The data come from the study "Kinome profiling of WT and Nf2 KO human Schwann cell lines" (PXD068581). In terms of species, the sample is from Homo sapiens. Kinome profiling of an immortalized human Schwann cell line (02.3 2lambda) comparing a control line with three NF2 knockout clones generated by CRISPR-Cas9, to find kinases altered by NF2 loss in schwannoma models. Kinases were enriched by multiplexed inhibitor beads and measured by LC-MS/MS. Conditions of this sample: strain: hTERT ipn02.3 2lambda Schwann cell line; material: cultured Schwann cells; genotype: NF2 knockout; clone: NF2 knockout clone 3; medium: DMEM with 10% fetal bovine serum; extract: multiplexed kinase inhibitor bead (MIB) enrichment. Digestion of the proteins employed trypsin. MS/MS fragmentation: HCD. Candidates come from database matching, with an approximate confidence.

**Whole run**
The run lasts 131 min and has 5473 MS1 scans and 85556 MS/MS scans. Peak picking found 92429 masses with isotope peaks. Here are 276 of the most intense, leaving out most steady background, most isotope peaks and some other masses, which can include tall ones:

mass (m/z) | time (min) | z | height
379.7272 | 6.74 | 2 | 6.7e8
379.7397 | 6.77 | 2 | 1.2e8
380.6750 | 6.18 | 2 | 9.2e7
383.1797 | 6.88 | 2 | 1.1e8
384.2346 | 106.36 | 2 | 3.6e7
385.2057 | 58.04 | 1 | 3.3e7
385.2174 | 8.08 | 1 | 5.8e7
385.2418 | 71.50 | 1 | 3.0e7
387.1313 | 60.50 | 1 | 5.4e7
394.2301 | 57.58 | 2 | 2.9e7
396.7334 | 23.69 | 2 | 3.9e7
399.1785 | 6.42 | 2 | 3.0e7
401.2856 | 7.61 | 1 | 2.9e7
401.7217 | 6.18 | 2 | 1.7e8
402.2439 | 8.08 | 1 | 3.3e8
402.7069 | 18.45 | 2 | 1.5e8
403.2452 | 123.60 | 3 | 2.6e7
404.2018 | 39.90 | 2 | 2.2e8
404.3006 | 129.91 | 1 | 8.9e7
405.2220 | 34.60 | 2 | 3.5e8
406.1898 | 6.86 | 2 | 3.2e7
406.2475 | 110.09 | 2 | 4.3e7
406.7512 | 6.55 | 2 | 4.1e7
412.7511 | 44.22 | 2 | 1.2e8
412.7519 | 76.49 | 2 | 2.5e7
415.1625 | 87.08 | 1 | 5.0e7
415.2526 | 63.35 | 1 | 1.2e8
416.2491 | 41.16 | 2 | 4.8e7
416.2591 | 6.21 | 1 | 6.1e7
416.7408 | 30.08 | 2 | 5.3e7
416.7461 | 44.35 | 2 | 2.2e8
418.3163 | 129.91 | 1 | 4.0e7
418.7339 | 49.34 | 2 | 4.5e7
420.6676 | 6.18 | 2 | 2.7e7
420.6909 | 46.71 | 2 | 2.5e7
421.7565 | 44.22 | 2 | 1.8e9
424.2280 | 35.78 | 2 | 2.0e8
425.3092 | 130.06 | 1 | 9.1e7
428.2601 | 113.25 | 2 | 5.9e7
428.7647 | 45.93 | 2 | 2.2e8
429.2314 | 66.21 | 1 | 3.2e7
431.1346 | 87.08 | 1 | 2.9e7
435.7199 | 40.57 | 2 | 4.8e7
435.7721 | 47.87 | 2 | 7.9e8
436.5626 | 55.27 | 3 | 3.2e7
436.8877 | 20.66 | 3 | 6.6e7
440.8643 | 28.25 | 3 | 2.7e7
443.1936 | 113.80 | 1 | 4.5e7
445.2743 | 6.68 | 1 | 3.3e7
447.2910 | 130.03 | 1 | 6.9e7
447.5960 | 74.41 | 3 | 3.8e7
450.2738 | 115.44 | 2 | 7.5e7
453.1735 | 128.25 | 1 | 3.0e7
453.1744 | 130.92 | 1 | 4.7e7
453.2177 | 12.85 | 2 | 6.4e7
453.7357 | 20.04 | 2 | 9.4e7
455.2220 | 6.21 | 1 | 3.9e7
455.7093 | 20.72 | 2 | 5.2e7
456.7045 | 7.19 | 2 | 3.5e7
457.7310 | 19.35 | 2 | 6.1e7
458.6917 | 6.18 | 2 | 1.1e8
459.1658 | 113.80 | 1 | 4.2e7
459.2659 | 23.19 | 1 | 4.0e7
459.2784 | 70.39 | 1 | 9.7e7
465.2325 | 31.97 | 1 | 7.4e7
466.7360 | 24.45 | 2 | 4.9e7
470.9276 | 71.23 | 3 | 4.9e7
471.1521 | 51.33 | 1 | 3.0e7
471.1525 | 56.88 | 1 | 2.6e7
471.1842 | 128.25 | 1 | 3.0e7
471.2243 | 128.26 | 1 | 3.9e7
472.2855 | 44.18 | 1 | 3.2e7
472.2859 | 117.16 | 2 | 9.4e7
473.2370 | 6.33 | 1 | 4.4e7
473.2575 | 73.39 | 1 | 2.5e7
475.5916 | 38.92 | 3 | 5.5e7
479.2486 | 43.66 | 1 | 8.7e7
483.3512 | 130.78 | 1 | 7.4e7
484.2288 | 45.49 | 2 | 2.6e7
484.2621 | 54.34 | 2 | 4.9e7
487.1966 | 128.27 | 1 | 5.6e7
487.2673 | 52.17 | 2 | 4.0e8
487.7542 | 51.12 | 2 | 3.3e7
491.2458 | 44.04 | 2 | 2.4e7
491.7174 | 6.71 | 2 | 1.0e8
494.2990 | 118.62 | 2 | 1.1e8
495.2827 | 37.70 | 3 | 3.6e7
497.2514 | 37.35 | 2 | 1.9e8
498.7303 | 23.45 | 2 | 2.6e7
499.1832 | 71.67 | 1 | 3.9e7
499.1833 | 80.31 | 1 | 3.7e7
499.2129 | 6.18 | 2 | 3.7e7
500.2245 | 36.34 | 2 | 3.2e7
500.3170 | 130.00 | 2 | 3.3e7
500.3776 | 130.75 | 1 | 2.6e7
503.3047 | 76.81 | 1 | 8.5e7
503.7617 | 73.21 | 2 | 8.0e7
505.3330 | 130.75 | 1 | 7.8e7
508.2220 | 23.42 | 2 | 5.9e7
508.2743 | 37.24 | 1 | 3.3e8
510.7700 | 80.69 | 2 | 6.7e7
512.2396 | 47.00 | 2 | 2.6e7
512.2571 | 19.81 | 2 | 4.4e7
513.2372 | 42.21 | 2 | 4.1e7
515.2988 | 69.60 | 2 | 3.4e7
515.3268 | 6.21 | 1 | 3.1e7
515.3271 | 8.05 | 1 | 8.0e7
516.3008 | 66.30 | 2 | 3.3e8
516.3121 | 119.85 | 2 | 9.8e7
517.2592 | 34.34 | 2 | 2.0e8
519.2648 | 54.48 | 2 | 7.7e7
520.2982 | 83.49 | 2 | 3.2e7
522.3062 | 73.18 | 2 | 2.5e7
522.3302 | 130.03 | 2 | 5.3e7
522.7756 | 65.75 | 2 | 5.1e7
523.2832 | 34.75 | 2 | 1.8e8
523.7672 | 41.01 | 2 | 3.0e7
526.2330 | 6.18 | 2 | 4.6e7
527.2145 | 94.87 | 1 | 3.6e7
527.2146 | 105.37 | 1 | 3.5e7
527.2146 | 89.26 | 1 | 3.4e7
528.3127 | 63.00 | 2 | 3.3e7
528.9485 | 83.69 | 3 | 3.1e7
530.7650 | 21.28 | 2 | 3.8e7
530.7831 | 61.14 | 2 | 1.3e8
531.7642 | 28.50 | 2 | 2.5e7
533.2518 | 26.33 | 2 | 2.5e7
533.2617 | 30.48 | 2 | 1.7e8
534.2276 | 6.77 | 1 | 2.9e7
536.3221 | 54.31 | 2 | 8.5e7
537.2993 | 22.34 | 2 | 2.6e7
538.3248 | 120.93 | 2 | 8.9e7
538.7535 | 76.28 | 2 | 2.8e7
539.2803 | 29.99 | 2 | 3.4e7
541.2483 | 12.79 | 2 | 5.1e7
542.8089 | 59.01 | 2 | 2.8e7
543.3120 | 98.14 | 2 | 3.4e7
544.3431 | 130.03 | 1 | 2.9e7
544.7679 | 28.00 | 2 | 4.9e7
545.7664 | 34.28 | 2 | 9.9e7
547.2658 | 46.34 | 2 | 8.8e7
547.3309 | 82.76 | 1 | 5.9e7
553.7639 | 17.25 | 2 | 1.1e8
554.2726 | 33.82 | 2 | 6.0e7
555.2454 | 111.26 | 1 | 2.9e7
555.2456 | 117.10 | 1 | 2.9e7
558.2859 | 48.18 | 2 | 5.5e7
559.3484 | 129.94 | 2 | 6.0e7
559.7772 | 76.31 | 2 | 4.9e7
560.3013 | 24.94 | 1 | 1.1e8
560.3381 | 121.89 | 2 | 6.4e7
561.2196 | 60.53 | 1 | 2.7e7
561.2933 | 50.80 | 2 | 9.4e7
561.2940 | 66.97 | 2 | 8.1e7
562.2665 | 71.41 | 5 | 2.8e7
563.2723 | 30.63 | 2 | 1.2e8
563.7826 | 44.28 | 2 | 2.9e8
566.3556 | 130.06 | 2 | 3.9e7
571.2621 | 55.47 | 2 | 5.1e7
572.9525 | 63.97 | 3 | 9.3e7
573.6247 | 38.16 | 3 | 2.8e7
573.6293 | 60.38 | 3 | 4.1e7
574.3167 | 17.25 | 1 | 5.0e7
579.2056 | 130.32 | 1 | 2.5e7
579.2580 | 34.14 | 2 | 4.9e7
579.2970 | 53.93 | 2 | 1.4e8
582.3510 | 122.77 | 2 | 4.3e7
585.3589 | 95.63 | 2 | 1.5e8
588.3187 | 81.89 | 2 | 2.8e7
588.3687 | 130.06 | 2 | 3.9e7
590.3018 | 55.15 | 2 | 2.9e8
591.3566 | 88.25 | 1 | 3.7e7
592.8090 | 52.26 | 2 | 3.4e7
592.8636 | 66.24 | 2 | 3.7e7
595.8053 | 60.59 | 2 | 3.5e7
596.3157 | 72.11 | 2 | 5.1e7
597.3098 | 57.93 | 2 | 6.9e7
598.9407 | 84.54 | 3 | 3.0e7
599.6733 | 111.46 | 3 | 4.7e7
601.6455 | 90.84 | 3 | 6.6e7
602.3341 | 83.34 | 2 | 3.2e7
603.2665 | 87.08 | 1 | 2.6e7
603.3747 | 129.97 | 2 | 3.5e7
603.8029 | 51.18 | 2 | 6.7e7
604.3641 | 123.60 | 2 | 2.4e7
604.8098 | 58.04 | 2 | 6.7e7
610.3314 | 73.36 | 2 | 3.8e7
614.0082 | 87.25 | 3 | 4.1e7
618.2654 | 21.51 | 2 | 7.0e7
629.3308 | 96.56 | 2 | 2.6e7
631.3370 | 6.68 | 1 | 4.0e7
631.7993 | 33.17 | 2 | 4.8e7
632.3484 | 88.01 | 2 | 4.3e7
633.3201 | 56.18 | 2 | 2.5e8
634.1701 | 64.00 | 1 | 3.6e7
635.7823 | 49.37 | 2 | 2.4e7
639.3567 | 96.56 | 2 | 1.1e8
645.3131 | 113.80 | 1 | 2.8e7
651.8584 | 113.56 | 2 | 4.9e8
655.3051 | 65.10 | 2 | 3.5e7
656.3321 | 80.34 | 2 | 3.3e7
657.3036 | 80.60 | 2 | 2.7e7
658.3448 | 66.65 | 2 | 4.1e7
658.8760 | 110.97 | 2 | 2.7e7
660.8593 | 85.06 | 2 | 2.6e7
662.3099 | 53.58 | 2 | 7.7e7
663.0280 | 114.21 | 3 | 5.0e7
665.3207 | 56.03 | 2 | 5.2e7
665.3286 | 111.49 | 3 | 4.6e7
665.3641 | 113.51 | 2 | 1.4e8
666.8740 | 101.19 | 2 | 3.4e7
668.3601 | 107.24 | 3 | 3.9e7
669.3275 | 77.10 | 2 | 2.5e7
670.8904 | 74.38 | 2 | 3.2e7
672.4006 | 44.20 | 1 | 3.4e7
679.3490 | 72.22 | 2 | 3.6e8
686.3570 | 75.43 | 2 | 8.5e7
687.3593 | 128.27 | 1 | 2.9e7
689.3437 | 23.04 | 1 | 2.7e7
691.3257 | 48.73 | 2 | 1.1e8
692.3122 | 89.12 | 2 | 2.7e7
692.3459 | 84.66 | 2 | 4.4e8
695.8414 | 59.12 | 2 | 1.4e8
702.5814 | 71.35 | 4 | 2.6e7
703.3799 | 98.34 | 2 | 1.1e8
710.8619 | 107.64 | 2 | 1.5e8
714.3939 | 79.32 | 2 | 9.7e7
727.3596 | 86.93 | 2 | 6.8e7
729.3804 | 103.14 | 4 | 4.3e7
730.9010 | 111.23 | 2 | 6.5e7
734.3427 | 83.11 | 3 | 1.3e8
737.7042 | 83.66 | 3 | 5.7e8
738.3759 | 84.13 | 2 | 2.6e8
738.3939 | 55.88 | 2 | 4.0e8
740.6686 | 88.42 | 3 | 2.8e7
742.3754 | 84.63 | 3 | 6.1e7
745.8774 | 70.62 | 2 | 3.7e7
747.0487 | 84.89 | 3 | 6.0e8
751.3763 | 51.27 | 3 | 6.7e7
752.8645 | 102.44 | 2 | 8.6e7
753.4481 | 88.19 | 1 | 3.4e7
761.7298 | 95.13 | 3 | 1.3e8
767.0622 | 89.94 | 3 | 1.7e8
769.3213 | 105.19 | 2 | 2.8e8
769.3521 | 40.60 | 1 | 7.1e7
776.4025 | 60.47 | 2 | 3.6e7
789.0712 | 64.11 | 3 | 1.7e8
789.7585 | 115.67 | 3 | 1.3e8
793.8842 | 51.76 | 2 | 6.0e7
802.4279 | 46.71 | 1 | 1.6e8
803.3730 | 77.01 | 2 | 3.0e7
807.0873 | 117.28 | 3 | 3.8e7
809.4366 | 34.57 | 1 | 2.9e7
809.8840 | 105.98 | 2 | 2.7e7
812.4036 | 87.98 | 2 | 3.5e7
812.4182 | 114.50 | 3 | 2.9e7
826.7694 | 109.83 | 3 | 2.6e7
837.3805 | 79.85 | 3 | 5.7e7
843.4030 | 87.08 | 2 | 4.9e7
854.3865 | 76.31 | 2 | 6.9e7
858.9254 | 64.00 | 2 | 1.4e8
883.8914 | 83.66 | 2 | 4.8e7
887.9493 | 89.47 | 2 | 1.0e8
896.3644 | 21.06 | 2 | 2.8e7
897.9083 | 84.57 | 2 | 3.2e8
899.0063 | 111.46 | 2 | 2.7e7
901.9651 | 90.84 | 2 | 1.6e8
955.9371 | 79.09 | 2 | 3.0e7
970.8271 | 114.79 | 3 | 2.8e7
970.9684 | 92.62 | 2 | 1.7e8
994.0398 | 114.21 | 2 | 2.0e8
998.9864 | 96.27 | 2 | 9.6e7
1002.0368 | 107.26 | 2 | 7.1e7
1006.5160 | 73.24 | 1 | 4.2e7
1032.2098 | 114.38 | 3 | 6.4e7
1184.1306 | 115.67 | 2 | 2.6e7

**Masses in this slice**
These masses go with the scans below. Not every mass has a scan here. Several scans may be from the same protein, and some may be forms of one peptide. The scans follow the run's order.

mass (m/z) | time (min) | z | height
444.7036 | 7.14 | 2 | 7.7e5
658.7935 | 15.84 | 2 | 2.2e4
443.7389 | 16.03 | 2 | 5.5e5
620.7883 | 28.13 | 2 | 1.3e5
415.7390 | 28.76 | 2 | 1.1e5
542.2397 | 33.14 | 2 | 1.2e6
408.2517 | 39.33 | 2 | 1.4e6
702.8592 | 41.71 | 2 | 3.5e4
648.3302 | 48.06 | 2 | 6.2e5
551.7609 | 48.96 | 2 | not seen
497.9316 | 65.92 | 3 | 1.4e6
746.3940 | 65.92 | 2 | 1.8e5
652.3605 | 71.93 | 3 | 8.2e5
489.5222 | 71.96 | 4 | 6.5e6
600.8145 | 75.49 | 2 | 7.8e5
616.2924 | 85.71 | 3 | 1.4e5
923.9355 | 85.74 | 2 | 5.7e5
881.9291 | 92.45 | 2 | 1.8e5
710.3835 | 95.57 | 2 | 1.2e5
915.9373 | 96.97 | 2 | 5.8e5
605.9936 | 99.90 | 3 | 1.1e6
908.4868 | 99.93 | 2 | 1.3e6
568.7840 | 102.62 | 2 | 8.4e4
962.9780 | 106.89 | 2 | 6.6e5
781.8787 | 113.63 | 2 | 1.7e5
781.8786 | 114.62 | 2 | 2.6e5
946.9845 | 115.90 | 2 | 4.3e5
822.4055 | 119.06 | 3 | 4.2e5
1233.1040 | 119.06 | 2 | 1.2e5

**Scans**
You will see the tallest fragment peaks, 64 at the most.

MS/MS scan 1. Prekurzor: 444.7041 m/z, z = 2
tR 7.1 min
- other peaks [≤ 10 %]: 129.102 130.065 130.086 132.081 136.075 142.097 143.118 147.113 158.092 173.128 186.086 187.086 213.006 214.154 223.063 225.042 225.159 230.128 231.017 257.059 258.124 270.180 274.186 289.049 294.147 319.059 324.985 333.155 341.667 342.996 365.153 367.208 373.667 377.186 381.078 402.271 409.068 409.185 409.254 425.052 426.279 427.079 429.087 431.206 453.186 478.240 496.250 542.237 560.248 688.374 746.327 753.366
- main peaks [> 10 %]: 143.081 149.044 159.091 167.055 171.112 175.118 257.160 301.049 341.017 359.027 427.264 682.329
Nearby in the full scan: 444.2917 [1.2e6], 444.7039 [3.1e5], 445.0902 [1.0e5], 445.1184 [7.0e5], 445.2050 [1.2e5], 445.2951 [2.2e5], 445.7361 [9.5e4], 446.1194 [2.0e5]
Fragment annotation: y1-H2O at 129.10 | y1-NH3 at 130.09 | b2 at 143.08 | y1 at 147.11 | immonium W at 159.09 | y2 at 294.15 | y5-CH4SO++ at 341.67 | y5-NH3++ at 365.15 | y3-CH4SO at 367.21 | y5++ at 373.67 | y6-CH4SO++ at 377.19 | y6++ at 409.19 | y3 at 431.21 | y4-CH4SO at 496.25 | y4-H2O at 542.24 | y4 at 560.25 | y5-CH4SO at 682.33 | y5 at 746.33 | y6-CH4SO at 753.37
Match: AAWEHM[Oxidation]K [confident]

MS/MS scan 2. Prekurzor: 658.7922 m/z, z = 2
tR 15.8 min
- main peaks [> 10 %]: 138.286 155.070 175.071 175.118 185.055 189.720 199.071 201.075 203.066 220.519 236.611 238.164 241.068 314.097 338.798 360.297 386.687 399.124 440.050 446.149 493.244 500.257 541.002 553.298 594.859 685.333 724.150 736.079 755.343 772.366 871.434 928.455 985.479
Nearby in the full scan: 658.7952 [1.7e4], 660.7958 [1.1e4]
Fragment annotation: a2 at 175.07 | y1 at 175.12 | b2-H2O at 185.06 | b2 at 203.07 | b3-H2O at 314.10 | y7++ at 386.69 | b5 at 446.15 | y10++ at 493.24 | y4 at 500.26 | y6 at 685.33 | y7-NH3 at 755.34 | y7 at 772.37 | y8 at 871.43 | y9 at 928.46 | y10 at 985.48
Match: DSEGGVSANHTSR [confident]

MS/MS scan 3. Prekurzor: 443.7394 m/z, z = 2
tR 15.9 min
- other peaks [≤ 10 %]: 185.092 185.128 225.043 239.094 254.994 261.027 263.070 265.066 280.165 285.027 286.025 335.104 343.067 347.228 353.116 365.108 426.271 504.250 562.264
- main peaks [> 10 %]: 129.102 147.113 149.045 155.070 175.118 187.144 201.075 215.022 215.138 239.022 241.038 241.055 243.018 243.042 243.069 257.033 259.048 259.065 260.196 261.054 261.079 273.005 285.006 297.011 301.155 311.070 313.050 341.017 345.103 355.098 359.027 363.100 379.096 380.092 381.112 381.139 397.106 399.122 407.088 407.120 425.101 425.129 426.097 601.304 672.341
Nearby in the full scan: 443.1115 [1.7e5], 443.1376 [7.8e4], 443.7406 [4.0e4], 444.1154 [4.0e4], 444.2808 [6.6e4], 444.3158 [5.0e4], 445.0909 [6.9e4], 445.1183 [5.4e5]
Fragment annotation: y1 at 175.12 | a2 at 187.14 | b2 at 215.14 | y6++ at 301.16 | y5 at 504.25 | y6 at 601.30 | y7 at 672.34
Match: TIAPNAGSR [possible]

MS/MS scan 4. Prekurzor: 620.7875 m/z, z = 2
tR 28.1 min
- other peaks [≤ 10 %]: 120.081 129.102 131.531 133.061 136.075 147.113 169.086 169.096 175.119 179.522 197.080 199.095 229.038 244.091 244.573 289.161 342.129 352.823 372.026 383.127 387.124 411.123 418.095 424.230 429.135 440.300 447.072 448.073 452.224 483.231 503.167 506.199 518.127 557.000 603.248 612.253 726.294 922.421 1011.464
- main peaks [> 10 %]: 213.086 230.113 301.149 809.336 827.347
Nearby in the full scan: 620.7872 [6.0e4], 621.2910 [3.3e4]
Fragment annotation: y1 at 133.06 | int AP at 169.10 | y2-NH3 at 213.09 | y2 at 230.11 | y3 at 301.15 | a4 at 424.23 | b4 at 452.22 | b5 at 612.25 | b6 at 726.29 | b7-H2O at 809.34 | b7 at 827.35 | b8-H2O at 922.42 | b9 at 1011.46
Match: SNIHC[Carbamidomethyl]NTIAPN [confident]

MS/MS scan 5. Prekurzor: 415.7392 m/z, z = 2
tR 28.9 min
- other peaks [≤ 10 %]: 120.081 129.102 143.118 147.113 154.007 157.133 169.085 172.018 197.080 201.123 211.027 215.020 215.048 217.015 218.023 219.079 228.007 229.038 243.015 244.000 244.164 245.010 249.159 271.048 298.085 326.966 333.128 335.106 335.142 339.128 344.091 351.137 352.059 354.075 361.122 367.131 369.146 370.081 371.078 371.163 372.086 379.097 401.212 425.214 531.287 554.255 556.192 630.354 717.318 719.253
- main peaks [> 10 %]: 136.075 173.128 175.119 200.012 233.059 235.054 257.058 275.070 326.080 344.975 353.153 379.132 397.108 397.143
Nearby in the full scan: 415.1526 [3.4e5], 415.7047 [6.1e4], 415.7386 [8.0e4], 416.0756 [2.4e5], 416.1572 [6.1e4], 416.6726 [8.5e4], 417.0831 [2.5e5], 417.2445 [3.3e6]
Fragment annotation: no ion series assigned
Match: not identified

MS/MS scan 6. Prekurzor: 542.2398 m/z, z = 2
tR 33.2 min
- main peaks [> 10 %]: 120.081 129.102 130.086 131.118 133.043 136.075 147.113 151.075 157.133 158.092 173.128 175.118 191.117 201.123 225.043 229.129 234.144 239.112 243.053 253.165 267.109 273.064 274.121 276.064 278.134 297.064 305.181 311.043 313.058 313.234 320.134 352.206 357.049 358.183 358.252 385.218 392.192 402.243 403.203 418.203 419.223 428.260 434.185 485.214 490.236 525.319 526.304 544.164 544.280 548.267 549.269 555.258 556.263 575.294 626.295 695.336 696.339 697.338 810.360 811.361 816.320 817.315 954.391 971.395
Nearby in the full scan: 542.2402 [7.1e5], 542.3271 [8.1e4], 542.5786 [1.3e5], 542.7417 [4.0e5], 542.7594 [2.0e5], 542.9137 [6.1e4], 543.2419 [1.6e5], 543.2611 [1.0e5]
Fragment annotation: immonium F at 120.08 | y1-H2O at 129.10 | y1-NH3 at 130.09 | immonium C(cam) at 133.04 | y1 at 147.11 | y2 at 234.14 | b2 at 274.12 | y3 at 305.18 | y4 at 419.22 | y5 at 548.27 | y6 at 695.34 | y7 at 810.36
Match: IC[Carbamidomethyl]DFENASK [confident]

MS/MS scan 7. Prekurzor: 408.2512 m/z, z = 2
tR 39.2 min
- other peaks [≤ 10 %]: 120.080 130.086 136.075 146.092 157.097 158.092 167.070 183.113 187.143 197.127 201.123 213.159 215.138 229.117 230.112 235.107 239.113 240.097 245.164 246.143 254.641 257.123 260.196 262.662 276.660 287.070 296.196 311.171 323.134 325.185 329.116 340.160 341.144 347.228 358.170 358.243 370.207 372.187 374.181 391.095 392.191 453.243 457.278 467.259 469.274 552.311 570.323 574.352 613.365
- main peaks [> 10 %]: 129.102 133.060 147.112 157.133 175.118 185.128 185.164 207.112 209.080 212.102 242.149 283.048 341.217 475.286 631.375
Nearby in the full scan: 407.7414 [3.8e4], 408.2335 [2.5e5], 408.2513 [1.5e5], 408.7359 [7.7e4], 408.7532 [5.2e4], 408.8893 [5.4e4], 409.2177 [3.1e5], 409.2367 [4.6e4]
Fragment annotation: y1-H2O at 129.10 | y1-NH3 at 130.09 | y1 at 147.11 | a2 at 157.13 | b2 at 185.13 | y4-NH3++ at 201.12 | b3 at 242.15 | y2 at 260.20 | b4 at 341.22 | y3 at 347.23 | y5-H2O at 457.28 | b6 at 469.27 | y5 at 475.29 | y6 at 574.35 | y7-H2O at 613.37 | y7 at 631.38
Match: ALGVGASIK [confident]

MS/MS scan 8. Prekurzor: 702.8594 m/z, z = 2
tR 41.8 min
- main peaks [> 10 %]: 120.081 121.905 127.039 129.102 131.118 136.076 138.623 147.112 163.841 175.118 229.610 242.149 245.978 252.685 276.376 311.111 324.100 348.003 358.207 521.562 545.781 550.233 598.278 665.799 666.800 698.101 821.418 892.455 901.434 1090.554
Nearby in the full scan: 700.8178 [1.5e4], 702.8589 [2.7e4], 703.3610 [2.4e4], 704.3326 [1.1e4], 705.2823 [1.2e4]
Fragment annotation: no ion series assigned
Match: no confident match

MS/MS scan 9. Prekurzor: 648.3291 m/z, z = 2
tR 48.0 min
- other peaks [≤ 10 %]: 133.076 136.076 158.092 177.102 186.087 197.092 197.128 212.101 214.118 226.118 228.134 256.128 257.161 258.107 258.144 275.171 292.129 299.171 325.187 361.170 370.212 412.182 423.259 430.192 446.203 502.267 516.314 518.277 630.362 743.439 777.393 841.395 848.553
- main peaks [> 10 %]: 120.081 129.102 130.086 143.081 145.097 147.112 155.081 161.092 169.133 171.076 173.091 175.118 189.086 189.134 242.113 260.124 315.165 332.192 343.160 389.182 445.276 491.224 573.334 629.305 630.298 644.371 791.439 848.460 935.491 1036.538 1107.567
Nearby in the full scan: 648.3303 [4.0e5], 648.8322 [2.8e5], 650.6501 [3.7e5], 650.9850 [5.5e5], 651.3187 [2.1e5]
Fragment annotation: immonium F at 120.08 | y1-H2O at 129.10 | y1-NH3 at 130.09 | int TA-CO at 145.10 | y1 at 147.11 | int TA-H2O at 155.08 | int GQ-CO at 158.09 | a2 at 161.09 | b2-H2O at 171.08 | int TA at 173.09 | int GQ at 186.09 | b2 at 189.09 | b3-H2O at 242.11 | y2-H2O at 257.16 | y2-NH3 at 258.14 | b3 at 260.12 | y2 at 275.17 | int SGF at 292.13 | int IGQ at 299.17 | y3-NH3 at 315.17 | y3 at 332.19 | b4-H2O at 343.16 | b4 at 361.17 | b5-H2O at 430.19 | y4 at 445.28 | y5 at 516.31 | y6 at 573.33 | y7 at 644.37 | y8 at 791.44 | y9 at 848.46 | y10 at 935.49 | y11 at 1036.54 | y12 at 1107.57
Match: STATSGFAGAIGQK [confident]

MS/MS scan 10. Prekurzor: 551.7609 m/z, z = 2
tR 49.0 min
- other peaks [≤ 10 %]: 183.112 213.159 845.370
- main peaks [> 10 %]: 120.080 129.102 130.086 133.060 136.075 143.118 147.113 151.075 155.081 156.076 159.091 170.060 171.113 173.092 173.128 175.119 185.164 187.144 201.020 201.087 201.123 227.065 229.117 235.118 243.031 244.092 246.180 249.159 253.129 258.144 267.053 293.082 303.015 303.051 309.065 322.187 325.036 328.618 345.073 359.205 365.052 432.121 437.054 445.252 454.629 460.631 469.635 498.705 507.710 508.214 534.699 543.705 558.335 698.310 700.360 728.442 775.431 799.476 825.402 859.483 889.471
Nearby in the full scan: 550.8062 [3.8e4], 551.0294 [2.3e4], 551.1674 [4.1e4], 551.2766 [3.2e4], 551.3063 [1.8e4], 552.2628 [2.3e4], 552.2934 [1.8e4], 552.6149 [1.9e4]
Fragment annotation: immonium F at 120.08 | y1 at 156.08 | y2-H2O at 235.12 | y2 at 253.13 | b3 at 258.14 | y6 at 698.31 | y7 at 845.37
Match: SGLFTNTEPH [possible]

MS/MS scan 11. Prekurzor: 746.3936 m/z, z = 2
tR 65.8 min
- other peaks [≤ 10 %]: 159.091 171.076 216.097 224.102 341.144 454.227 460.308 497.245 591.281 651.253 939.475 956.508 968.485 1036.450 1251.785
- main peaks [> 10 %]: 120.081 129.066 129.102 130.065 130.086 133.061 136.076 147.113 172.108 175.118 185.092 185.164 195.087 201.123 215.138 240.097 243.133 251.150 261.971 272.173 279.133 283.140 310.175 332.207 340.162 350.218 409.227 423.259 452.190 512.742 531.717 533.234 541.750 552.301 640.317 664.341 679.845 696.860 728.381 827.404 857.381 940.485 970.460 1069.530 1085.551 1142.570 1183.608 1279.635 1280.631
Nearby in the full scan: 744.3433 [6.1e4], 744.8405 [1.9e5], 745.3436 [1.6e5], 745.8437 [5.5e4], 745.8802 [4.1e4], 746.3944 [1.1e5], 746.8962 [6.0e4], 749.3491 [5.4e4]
Fragment annotation: y1-H2O at 129.10 | y1-NH3 at 130.09 | immonium Y at 136.08 | y1 at 147.11 | a2 at 185.16 | int HG at 195.09 | int LE-CO at 215.14 | int LE at 243.13 | int LH at 251.15 | y2 at 310.18 | b3-H2O at 332.21 | b3 at 350.22 | y3 at 423.26 | int HGEQ at 452.19 | y4 at 552.30 | y10++ at 640.32 | b6 at 664.34 | y11++ at 696.86 | b7 at 827.40 | y7-NH3 at 939.48 | b8 at 940.49 | y7 at 956.51 | b9 at 1069.53 | y8 at 1085.55 | y9 at 1142.57 | y10 at 1279.64
Match: VLHGEQYLELYK [confident]

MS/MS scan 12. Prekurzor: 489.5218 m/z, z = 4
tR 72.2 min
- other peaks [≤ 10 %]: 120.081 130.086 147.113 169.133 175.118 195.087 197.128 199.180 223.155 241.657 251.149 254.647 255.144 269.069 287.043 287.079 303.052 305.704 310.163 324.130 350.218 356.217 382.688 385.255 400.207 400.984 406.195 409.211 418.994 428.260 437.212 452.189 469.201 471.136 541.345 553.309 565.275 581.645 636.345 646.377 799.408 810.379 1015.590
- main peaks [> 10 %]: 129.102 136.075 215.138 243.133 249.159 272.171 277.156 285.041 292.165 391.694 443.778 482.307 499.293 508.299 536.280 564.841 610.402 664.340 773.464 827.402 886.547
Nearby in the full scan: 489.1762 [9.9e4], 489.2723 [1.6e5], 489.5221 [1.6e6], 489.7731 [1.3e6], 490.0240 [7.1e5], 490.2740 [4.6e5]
Relative to scan 11, the neutral mass is about 463.29 Da heavier. Shared peaks include scan 11's b3, b6 and b7. Moved by the same mass: scan 11's y1 to 610.40 (y5 here), y2 to 773.46 (y6 here), y3 to 886.55 (y7 here), y4 to 1015.59 (y8 here).
Fragment annotation: immonium Y at 136.08 | y1 at 175.12 | int HG at 195.09 | int LE-CO at 215.14 | int LH-CO at 223.16 | y4++ at 241.66 | int LE at 243.13 | int YL-CO at 249.16 | int LH at 251.15 | y2-NH3 at 255.14 | y2 at 272.17 | int YL at 277.16 | int YK at 292.17 | y5++ at 305.70 | int HGE at 324.13 | b3 at 350.22 | int LEL at 356.22 | y3 at 385.26 | int YLE at 406.20 | int LHGE at 437.21 | y7++ at 443.78 | int HGEQ at 452.19 | y4 at 482.31 | y8-H2O++ at 499.29 | y8++ at 508.30 | b5 at 536.28 | y9++ at 564.84 | y14+++ at 581.65 | y5 at 610.40 | a6 at 636.35 | y10++ at 646.38 | b6 at 664.34 | y6 at 773.46 | a7 at 799.41 | b7-NH3 at 810.38 | b7 at 827.40 | y7 at 886.55 | y8 at 1015.59
Match: VLHGEQYLELYKPLPR [confident]

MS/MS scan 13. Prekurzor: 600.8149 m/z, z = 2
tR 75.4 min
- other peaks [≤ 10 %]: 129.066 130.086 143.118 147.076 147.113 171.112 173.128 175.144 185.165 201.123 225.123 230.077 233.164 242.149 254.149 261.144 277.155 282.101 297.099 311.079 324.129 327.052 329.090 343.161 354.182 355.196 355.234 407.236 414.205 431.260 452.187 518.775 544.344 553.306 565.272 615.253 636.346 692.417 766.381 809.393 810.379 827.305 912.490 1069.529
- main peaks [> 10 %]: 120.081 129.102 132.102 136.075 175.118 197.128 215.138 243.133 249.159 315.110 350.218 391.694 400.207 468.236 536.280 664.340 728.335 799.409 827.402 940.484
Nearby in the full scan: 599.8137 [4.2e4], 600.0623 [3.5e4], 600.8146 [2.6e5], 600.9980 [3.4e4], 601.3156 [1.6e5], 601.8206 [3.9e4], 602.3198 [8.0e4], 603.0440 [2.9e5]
Against scan 11, this peptide measures about 291.16 Da lighter. The peaks in common include scan 11's b3, b6, b7, b8 and b9. Moved by the same mass: that scan's y3 to 132.10 (y1 here), y4 to 261.14 (y2 here).
Fragment annotation: y1 at 132.10 | immonium Y at 136.08 | a2 at 185.17 | y2-H2O at 243.13 | int YL-CO at 249.16 | y2 at 261.14 | int YL at 277.16 | int HGE at 324.13 | b3 at 350.22 | b4 at 407.24 | b7++ at 414.21 | int HGEQ at 452.19 | b5 at 536.28 | a6 at 636.35 | b6 at 664.34 | a7 at 799.41 | b7-H2O at 809.39 | b7-NH3 at 810.38 | b7 at 827.40 | a8 at 912.49 | b8 at 940.48 | b9 at 1069.53
Match: VLHGEQYLEL [confident]

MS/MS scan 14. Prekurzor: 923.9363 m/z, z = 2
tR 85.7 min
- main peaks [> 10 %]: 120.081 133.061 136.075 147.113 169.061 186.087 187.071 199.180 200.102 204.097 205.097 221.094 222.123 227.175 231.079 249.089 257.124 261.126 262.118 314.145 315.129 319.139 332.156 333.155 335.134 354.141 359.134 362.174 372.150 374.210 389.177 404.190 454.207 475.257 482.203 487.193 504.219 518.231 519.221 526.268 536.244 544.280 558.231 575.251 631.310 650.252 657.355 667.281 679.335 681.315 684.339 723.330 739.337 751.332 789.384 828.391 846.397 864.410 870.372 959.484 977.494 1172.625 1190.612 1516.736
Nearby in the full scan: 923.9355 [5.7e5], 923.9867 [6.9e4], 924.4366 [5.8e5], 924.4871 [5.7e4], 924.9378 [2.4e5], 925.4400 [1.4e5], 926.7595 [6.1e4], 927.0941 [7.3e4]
Fragment annotation: immonium F at 120.08 | y1 at 133.06 | immonium Y at 136.08 | y2-H2O at 186.09 | y2-NH3 at 187.07 | a2 at 199.18 | int QA at 200.10 | y2 at 204.10 | int FG at 205.10 | int M[Oxidation]T-CO at 221.09 | b2 at 227.18 | int M[Oxidation]T-H2O at 231.08 | int M[Oxidation]T at 249.09 | int GQA at 257.12 | int IM[Oxidation] at 261.13 | int NF at 262.12 | y3-H2O at 314.15 | y3-NH3 at 315.13 | int GNF at 319.14 | y3 at 332.16 | int FGQ at 333.16 | int YGN at 335.13 | int IM[Oxidation]T at 362.17 | y4-NH3 at 372.15 | b3 at 374.21 | y4 at 389.18 | int FGQA at 404.19 | b4 at 475.26 | int YGNF at 482.20 | y5-NH3 at 519.22 | y5 at 536.24 | b5-H2O at 544.28 | b6-H2O at 631.31 | b8-H2O at 789.38 | b9-H2O at 846.40 | b9 at 864.41 | y8 at 870.37 | b10-H2O at 959.48 | b10 at 977.49
Match: IIM[Oxidation]TSSASGIYGNFGQAN [confident]

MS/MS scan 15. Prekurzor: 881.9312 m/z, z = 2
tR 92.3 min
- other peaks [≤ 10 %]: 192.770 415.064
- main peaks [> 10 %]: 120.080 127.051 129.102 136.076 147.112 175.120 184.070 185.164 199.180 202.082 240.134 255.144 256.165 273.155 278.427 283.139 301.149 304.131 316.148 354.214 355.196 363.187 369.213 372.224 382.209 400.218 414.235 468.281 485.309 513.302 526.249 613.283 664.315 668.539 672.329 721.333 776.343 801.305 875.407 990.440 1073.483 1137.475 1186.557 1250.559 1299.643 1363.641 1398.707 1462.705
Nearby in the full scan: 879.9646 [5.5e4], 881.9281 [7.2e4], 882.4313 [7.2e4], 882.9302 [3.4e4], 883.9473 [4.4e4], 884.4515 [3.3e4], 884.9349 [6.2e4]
Fragment annotation: b2-H2O at 127.05 | y1-H2O at 129.10 | immonium Y at 136.08 | y1 at 147.11 | b3-H2O at 184.07 | b3 at 202.08 | int GVV at 256.17 | a4 at 273.16 | b4-H2O at 283.14 | b4 at 301.15 | y3 at 363.19 | a5 at 372.22 | b5-H2O at 382.21 | b5 at 400.22 | a6 at 485.31 | b6 at 513.30 | y4 at 526.25 | y5 at 613.28 | y6 at 776.34 | y7 at 875.41 | y8 at 990.44 | y9-CH4SO at 1073.48 | y9 at 1137.48 | y10-CH4SO at 1186.56 | y10 at 1250.56 | y11-CH4SO at 1299.64 | y11 at 1363.64 | y12-CH4SO at 1398.71 | y12 at 1462.71
Match: GSGVVIIM[Oxidation]DVYSYSEK [confident]

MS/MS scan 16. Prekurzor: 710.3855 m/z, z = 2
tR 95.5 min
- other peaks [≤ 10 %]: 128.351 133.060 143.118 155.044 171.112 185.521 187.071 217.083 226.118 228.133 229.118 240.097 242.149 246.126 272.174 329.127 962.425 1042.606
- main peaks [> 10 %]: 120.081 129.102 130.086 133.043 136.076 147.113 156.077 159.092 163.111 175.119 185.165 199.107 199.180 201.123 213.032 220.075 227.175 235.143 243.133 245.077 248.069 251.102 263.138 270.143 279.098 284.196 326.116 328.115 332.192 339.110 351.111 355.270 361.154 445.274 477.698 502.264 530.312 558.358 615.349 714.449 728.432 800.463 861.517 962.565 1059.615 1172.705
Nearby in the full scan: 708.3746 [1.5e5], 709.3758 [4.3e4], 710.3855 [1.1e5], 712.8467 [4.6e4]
Fragment annotation: immonium F at 120.08 | y1-H2O at 129.10 | y1-NH3 at 130.09 | immonium C(cam) at 133.04 | y1 at 147.11 | a2 at 220.08 | b2 at 248.07 | int IIG at 284.20 | y3 at 332.19 | b3 at 361.15 | y4 at 445.27 | int PTFGV at 502.26 | y10++ at 530.31 | y5 at 558.36 | int PTFGVI at 615.35 | y7 at 714.45 | y8 at 861.52 | y9 at 962.57 | y10 at 1059.62 | y11 at 1172.71
Match: SC[Carbamidomethyl]LPTFGVIIGQK [confident]

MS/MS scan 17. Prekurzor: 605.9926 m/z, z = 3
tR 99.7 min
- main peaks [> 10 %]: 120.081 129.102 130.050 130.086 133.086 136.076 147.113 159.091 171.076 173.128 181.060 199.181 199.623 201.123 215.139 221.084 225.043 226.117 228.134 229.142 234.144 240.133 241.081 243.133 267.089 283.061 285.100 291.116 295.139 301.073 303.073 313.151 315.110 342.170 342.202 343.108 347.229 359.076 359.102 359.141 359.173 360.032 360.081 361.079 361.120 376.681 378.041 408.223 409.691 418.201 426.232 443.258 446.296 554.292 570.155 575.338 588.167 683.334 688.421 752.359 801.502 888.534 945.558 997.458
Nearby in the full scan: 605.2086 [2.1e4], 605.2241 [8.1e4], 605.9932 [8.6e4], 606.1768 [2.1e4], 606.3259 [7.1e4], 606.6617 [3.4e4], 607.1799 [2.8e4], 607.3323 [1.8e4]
Fragment annotation: y1-H2O at 129.10 | y1-NH3 at 130.09 | y1 at 147.11 | y4-NH3++ at 215.14 | b2 at 226.12 | y2 at 234.14 | b3-H2O at 295.14 | b3 at 313.15 | int IEV at 342.20 | y3 at 347.23 | b4-H2O at 408.22 | b4 at 426.23 | y4 at 446.30 | b5 at 554.29 | y5 at 575.34 | b6 at 683.33 | y6 at 688.42 | b7-H2O at 752.36 | y7 at 801.50 | y8 at 888.53 | y9 at 945.56 | b10-H2O at 997.46
Match: PQSIQESTGSIIEVLSK [confident]

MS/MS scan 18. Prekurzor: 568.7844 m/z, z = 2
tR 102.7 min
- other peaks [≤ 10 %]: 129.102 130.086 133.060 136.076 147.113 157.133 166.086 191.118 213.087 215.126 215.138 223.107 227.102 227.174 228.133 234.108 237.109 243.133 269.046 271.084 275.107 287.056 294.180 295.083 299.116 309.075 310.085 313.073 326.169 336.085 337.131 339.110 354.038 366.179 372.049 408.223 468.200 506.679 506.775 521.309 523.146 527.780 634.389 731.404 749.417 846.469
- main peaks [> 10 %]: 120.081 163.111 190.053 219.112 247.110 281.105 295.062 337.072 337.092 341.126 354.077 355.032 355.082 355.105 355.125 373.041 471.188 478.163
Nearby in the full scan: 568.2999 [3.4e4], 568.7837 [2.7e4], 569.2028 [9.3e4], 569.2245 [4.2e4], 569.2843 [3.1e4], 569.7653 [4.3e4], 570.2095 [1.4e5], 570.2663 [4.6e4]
Fragment annotation: immonium F at 120.08 | y1-H2O at 129.10 | y1-NH3 at 130.09 | y1 at 147.11 | b1 at 190.05 | b2-CH4SO at 227.10 | y2 at 294.18 | y3 at 408.22 | y4 at 521.31 | y5 at 634.39 | y6-H2O at 731.40 | y6 at 749.42 | y7 at 846.47
Match: [Acetyl]-M[Oxidation]TPDLLNFK [confident]

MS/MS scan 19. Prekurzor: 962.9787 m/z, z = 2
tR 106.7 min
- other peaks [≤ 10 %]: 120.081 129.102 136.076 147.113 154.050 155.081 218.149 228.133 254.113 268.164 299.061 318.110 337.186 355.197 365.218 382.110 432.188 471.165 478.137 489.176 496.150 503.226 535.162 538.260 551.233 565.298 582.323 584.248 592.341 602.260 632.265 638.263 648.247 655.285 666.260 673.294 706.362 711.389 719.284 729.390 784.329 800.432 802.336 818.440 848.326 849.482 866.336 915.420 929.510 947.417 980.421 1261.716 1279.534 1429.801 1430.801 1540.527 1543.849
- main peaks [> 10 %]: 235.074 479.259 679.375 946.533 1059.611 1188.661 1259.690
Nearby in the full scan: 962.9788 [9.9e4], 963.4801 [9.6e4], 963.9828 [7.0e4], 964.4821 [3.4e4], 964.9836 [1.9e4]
Fragment annotation: immonium F at 120.08 | y1-H2O at 129.10 | y1 at 147.11 | int PG at 155.08 | y2 at 218.15 | int IN at 228.13 | b2 at 235.07 | int IPG at 268.16 | b3-CH4SO at 318.11 | int PGLS at 355.20 | y3 at 365.22 | b3 at 382.11 | b5-H2O at 478.14 | y4 at 479.26 | b6-CH4SO at 489.18 | b5 at 496.15 | b6-H2O at 535.16 | int PGLSIN at 582.32 | y5 at 592.34 | b7-CH4SO at 602.26 | a7 at 638.26 | b7-H2O at 648.25 | b7 at 666.26 | b8-CH4SO at 673.29 | y6 at 679.38 | b8-H2O at 719.28 | b9-CH4SO at 802.34 | b9-H2O at 848.33 | y8 at 849.48 | b9 at 866.34 | b10-CH4SO at 915.42 | y9-NH3 at 929.51 | y9 at 946.53 | y10 at 1059.61 | y11 at 1188.66 | y12 at 1259.69 | y14 at 1429.80 | y14 13C at 1430.80 | y16 at 1543.85
Match: SM[Oxidation]M[Oxidation]GGGLAEIPGLSINFAK [confident]

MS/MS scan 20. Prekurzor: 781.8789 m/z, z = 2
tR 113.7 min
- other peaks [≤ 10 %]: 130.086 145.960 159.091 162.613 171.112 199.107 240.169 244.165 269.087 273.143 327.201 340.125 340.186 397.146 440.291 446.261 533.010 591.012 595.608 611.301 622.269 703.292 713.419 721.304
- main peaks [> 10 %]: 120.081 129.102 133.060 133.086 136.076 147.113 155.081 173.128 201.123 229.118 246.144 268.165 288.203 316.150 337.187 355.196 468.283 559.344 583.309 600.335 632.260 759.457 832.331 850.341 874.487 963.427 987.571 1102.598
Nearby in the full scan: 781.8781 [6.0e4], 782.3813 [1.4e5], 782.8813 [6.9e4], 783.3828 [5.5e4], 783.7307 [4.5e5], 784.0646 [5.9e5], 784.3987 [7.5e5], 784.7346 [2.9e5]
Fragment annotation: y1 at 133.06 | y2-NH3 at 229.12 | y2 at 246.14 | int IPG at 268.17 | y3-NH3 at 316.15 | int EIP at 340.19 | int PGLS at 355.20 | y4 at 446.26 | int PGLSI at 468.28 | y6-NH3 at 583.31 | y6 at 600.34 | b8-H2O at 703.29 | y7 at 713.42 | b8 at 721.30 | b9-H2O at 832.33 | b9 at 850.34 | b10 at 963.43
Match: SMM[Oxidation]GGGLAEIPGLSIN [possible]; else SM[Oxidation]MGGGLAEIPGLSIN [possible]
Localization is not certain.

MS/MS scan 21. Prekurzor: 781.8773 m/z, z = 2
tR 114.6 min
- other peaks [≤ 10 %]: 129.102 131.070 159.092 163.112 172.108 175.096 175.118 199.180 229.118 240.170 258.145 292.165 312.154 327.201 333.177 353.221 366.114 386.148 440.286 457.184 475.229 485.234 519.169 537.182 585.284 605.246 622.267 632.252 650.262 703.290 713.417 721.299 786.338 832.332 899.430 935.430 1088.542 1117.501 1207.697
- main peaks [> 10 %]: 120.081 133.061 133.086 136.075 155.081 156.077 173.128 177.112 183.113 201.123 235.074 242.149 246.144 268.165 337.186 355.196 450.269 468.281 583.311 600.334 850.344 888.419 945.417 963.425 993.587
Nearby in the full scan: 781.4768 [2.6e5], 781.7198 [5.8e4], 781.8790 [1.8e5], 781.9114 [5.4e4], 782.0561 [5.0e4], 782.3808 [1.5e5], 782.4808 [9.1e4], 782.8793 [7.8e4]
Fragment annotation: y1 at 133.06 | y2-NH3 at 229.12 | b2 at 235.07 | int GLA at 242.15 | y2 at 246.14 | int GLS at 258.15 | int IPG at 268.17 | y3 at 333.18 | int PGLS at 355.20 | b3 at 366.11 | int PGLSI at 468.28 | b6-H2O at 519.17 | b6 at 537.18 | y6-NH3 at 583.31 | y6 at 600.33 | a7 at 622.27 | b7-H2O at 632.25 | b7 at 650.26 | b8-H2O at 703.29 | y7 at 713.42 | b8 at 721.30 | b9-CH4SO at 786.34 | b9-H2O at 832.33 | b9 at 850.34 | b10-CH4SO at 899.43 | a10 at 935.43 | b10-H2O at 945.42 | b10 at 963.43 | b12 at 1117.50
Match: SM[Oxidation]MGGGLAEIPGLSIN [probable]; else SMM[Oxidation]GGGLAEIPGLSIN [unlikely]
Localization is not certain.

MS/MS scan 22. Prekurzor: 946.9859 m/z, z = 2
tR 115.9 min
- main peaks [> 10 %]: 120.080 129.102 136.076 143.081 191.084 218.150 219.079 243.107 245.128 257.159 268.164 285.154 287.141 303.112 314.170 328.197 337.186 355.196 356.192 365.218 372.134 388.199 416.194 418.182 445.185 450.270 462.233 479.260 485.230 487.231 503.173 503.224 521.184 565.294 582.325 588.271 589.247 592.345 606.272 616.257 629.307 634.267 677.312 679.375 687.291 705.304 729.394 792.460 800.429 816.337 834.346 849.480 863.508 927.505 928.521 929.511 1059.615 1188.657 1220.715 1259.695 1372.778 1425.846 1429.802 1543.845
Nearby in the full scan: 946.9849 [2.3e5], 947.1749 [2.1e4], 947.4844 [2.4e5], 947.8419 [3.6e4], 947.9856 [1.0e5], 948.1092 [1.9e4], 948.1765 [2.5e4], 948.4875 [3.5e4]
Compared with scan 19, the neutral mass is about 31.99 Da lighter. The peaks in common include scan 19's y5, y6, y8, y10, y11, y12, y14 and y16. Shifted by that mass: that scan's b7 to 634.27, b9 to 834.35.
Fragment annotation: immonium F at 120.08 | y1-H2O at 129.10 | a2 at 191.08 | y2 at 218.15 | b2 at 219.08 | int IPG at 268.16 | int GGGL at 285.15 | int MGGG at 303.11 | int LAE at 314.17 | int PGLS at 355.20 | y3 at 365.22 | y4-NH3 at 462.23 | y4 at 479.26 | b6-H2O at 503.17 | b6 at 521.18 | int PGLSIN at 582.33 | y5 at 592.35 | a7 at 606.27 | b7-H2O at 616.26 | b7 at 634.27 | a8 at 677.31 | y6 at 679.38 | b8-H2O at 687.29 | b8 at 705.30 | y7 at 792.46 | b9-H2O at 816.34 | b9 at 834.35 | y8 at 849.48 | y9-H2O at 928.52 | y9-NH3 at 929.51 | y10 at 1059.62 | y11 at 1188.66 | y12 at 1259.70 | y13 at 1372.78 | y14 at 1429.80 | y16 at 1543.85
Match: SMMGGGLAEIPGLSINFAK [confident]

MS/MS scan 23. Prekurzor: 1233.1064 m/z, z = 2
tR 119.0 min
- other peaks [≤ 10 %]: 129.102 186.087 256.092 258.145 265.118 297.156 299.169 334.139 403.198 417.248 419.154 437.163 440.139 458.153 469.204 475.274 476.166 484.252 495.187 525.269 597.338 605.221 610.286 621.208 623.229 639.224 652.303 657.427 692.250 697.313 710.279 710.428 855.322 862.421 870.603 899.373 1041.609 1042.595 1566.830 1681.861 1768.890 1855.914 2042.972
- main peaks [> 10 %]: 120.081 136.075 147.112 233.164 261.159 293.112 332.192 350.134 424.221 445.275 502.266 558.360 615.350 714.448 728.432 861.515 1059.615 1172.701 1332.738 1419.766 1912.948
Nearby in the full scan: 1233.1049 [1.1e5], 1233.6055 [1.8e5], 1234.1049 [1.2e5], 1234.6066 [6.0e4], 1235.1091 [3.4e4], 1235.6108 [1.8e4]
Against scan 16, this peptide measures about 1045.44 Da heavier. The peaks in common include that scan's y1, y3, y4, y5, y7, y8, y10 and y11.
Fragment annotation: immonium F at 120.08 | y1-H2O at 129.10 | immonium Y at 136.08 | y1 at 147.11 | int GQ at 186.09 | a2 at 233.16 | y2-NH3 at 258.15 | b2 at 261.16 | int YE-CO at 265.12 | int YE at 293.11 | int IGQ at 299.17 | y3 at 332.19 | int YEG at 350.13 | int PTFG at 403.20 | int FGVI at 417.25 | b3 at 424.22 | int YEGS at 437.16 | y4 at 445.28 | int PTFGV at 502.27 | y5 at 558.36 | b5 at 610.29 | int PTFGVI at 615.35 | y6 at 657.43 | b6 at 697.31 | y7 at 714.45 | y8 at 861.52 | b8 at 899.37 | y10-H2O at 1041.61 | y10-NH3 at 1042.60 | y10 at 1059.62 | y11 at 1172.70 | y12 at 1332.74 | y13 at 1419.77 | y14 at 1566.83 | y15 at 1681.86 | y16 at 1768.89 | y17 at 1855.91 | y18 at 1912.95
Match: FIYEGSSDFSC[Carbamidomethyl]LPTFGVIIGQK [confident]

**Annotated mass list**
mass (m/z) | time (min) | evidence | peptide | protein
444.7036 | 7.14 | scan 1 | AAWEHM[Oxidation]K | HSD17B4
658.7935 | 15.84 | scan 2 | DSEGGVSANHTSR | HSD17B4
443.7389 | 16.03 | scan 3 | TIAPNAGSR (uncertain) | HSD17B4, if the peptide is right
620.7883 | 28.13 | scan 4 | SNIHC[Carbamidomethyl]NTIAPN | HSD17B4
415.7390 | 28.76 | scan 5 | unknown | -
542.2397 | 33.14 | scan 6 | IC[Carbamidomethyl]DFENASK | HSD17B4
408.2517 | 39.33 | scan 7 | ALGVGASIK | HSD17B4
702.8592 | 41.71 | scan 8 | unknown | -
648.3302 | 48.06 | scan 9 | STATSGFAGAIGQK | HSD17B4
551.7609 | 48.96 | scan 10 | SGLFTNTEPH (uncertain) | NUP107, if the peptide is right
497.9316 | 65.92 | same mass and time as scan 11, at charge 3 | VLHGEQYLELYK | HSD17B4
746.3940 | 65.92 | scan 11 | VLHGEQYLELYK | HSD17B4
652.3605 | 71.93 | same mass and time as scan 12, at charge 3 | VLHGEQYLELYKPLPR | HSD17B4
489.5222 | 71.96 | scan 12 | VLHGEQYLELYKPLPR | HSD17B4
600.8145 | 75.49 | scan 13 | VLHGEQYLEL | HSD17B4
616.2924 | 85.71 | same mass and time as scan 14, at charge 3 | IIM[Oxidation]TSSASGIYGNFGQAN | HSD17B4
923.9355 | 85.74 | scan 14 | IIM[Oxidation]TSSASGIYGNFGQAN | HSD17B4
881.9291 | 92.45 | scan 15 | GSGVVIIM[Oxidation]DVYSYSEK | HSD17B4
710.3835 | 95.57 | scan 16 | SC[Carbamidomethyl]LPTFGVIIGQK | HSD17B4
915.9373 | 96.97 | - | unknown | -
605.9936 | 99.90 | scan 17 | PQSIQESTGSIIEVLSK | HSD17B4
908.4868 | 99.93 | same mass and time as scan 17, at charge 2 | PQSIQESTGSIIEVLSK | HSD17B4
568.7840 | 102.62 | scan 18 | [Acetyl]-M[Oxidation]TPDLLNFK | a variant or close relative of TRIOBP
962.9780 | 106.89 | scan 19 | SM[Oxidation]M[Oxidation]GGGLAEIPGLSINFAK | HSD17B4
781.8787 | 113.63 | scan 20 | SMM[Oxidation]GGGLAEIPGLSIN (site uncertain) | HSD17B4
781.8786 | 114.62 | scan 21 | SM[Oxidation]MGGGLAEIPGLSIN (site uncertain) | HSD17B4
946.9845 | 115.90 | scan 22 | SMMGGGLAEIPGLSINFAK | HSD17B4
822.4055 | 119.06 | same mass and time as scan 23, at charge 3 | FIYEGSSDFSC[Carbamidomethyl]LPTFGVIIGQK | HSD17B4
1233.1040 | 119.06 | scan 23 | FIYEGSSDFSC[Carbamidomethyl]LPTFGVIIGQK | HSD17B4

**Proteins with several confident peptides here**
- Scans 1, 2, 4, 6, 7, 9, 11, 12, 13, 14, 15, 16, 17, 19, 20, 21, 22 and 23: 16 peptides of Peroxisomal multifunctional enzyme type 2 (HSD17B4, P51659). These scans cover residues 133-139, 146-163, 185-195, 276-301, 303-315, 318-331, 348-356, 363-419 and 436-451 of its 736 residues. Scan 3 may belong here too.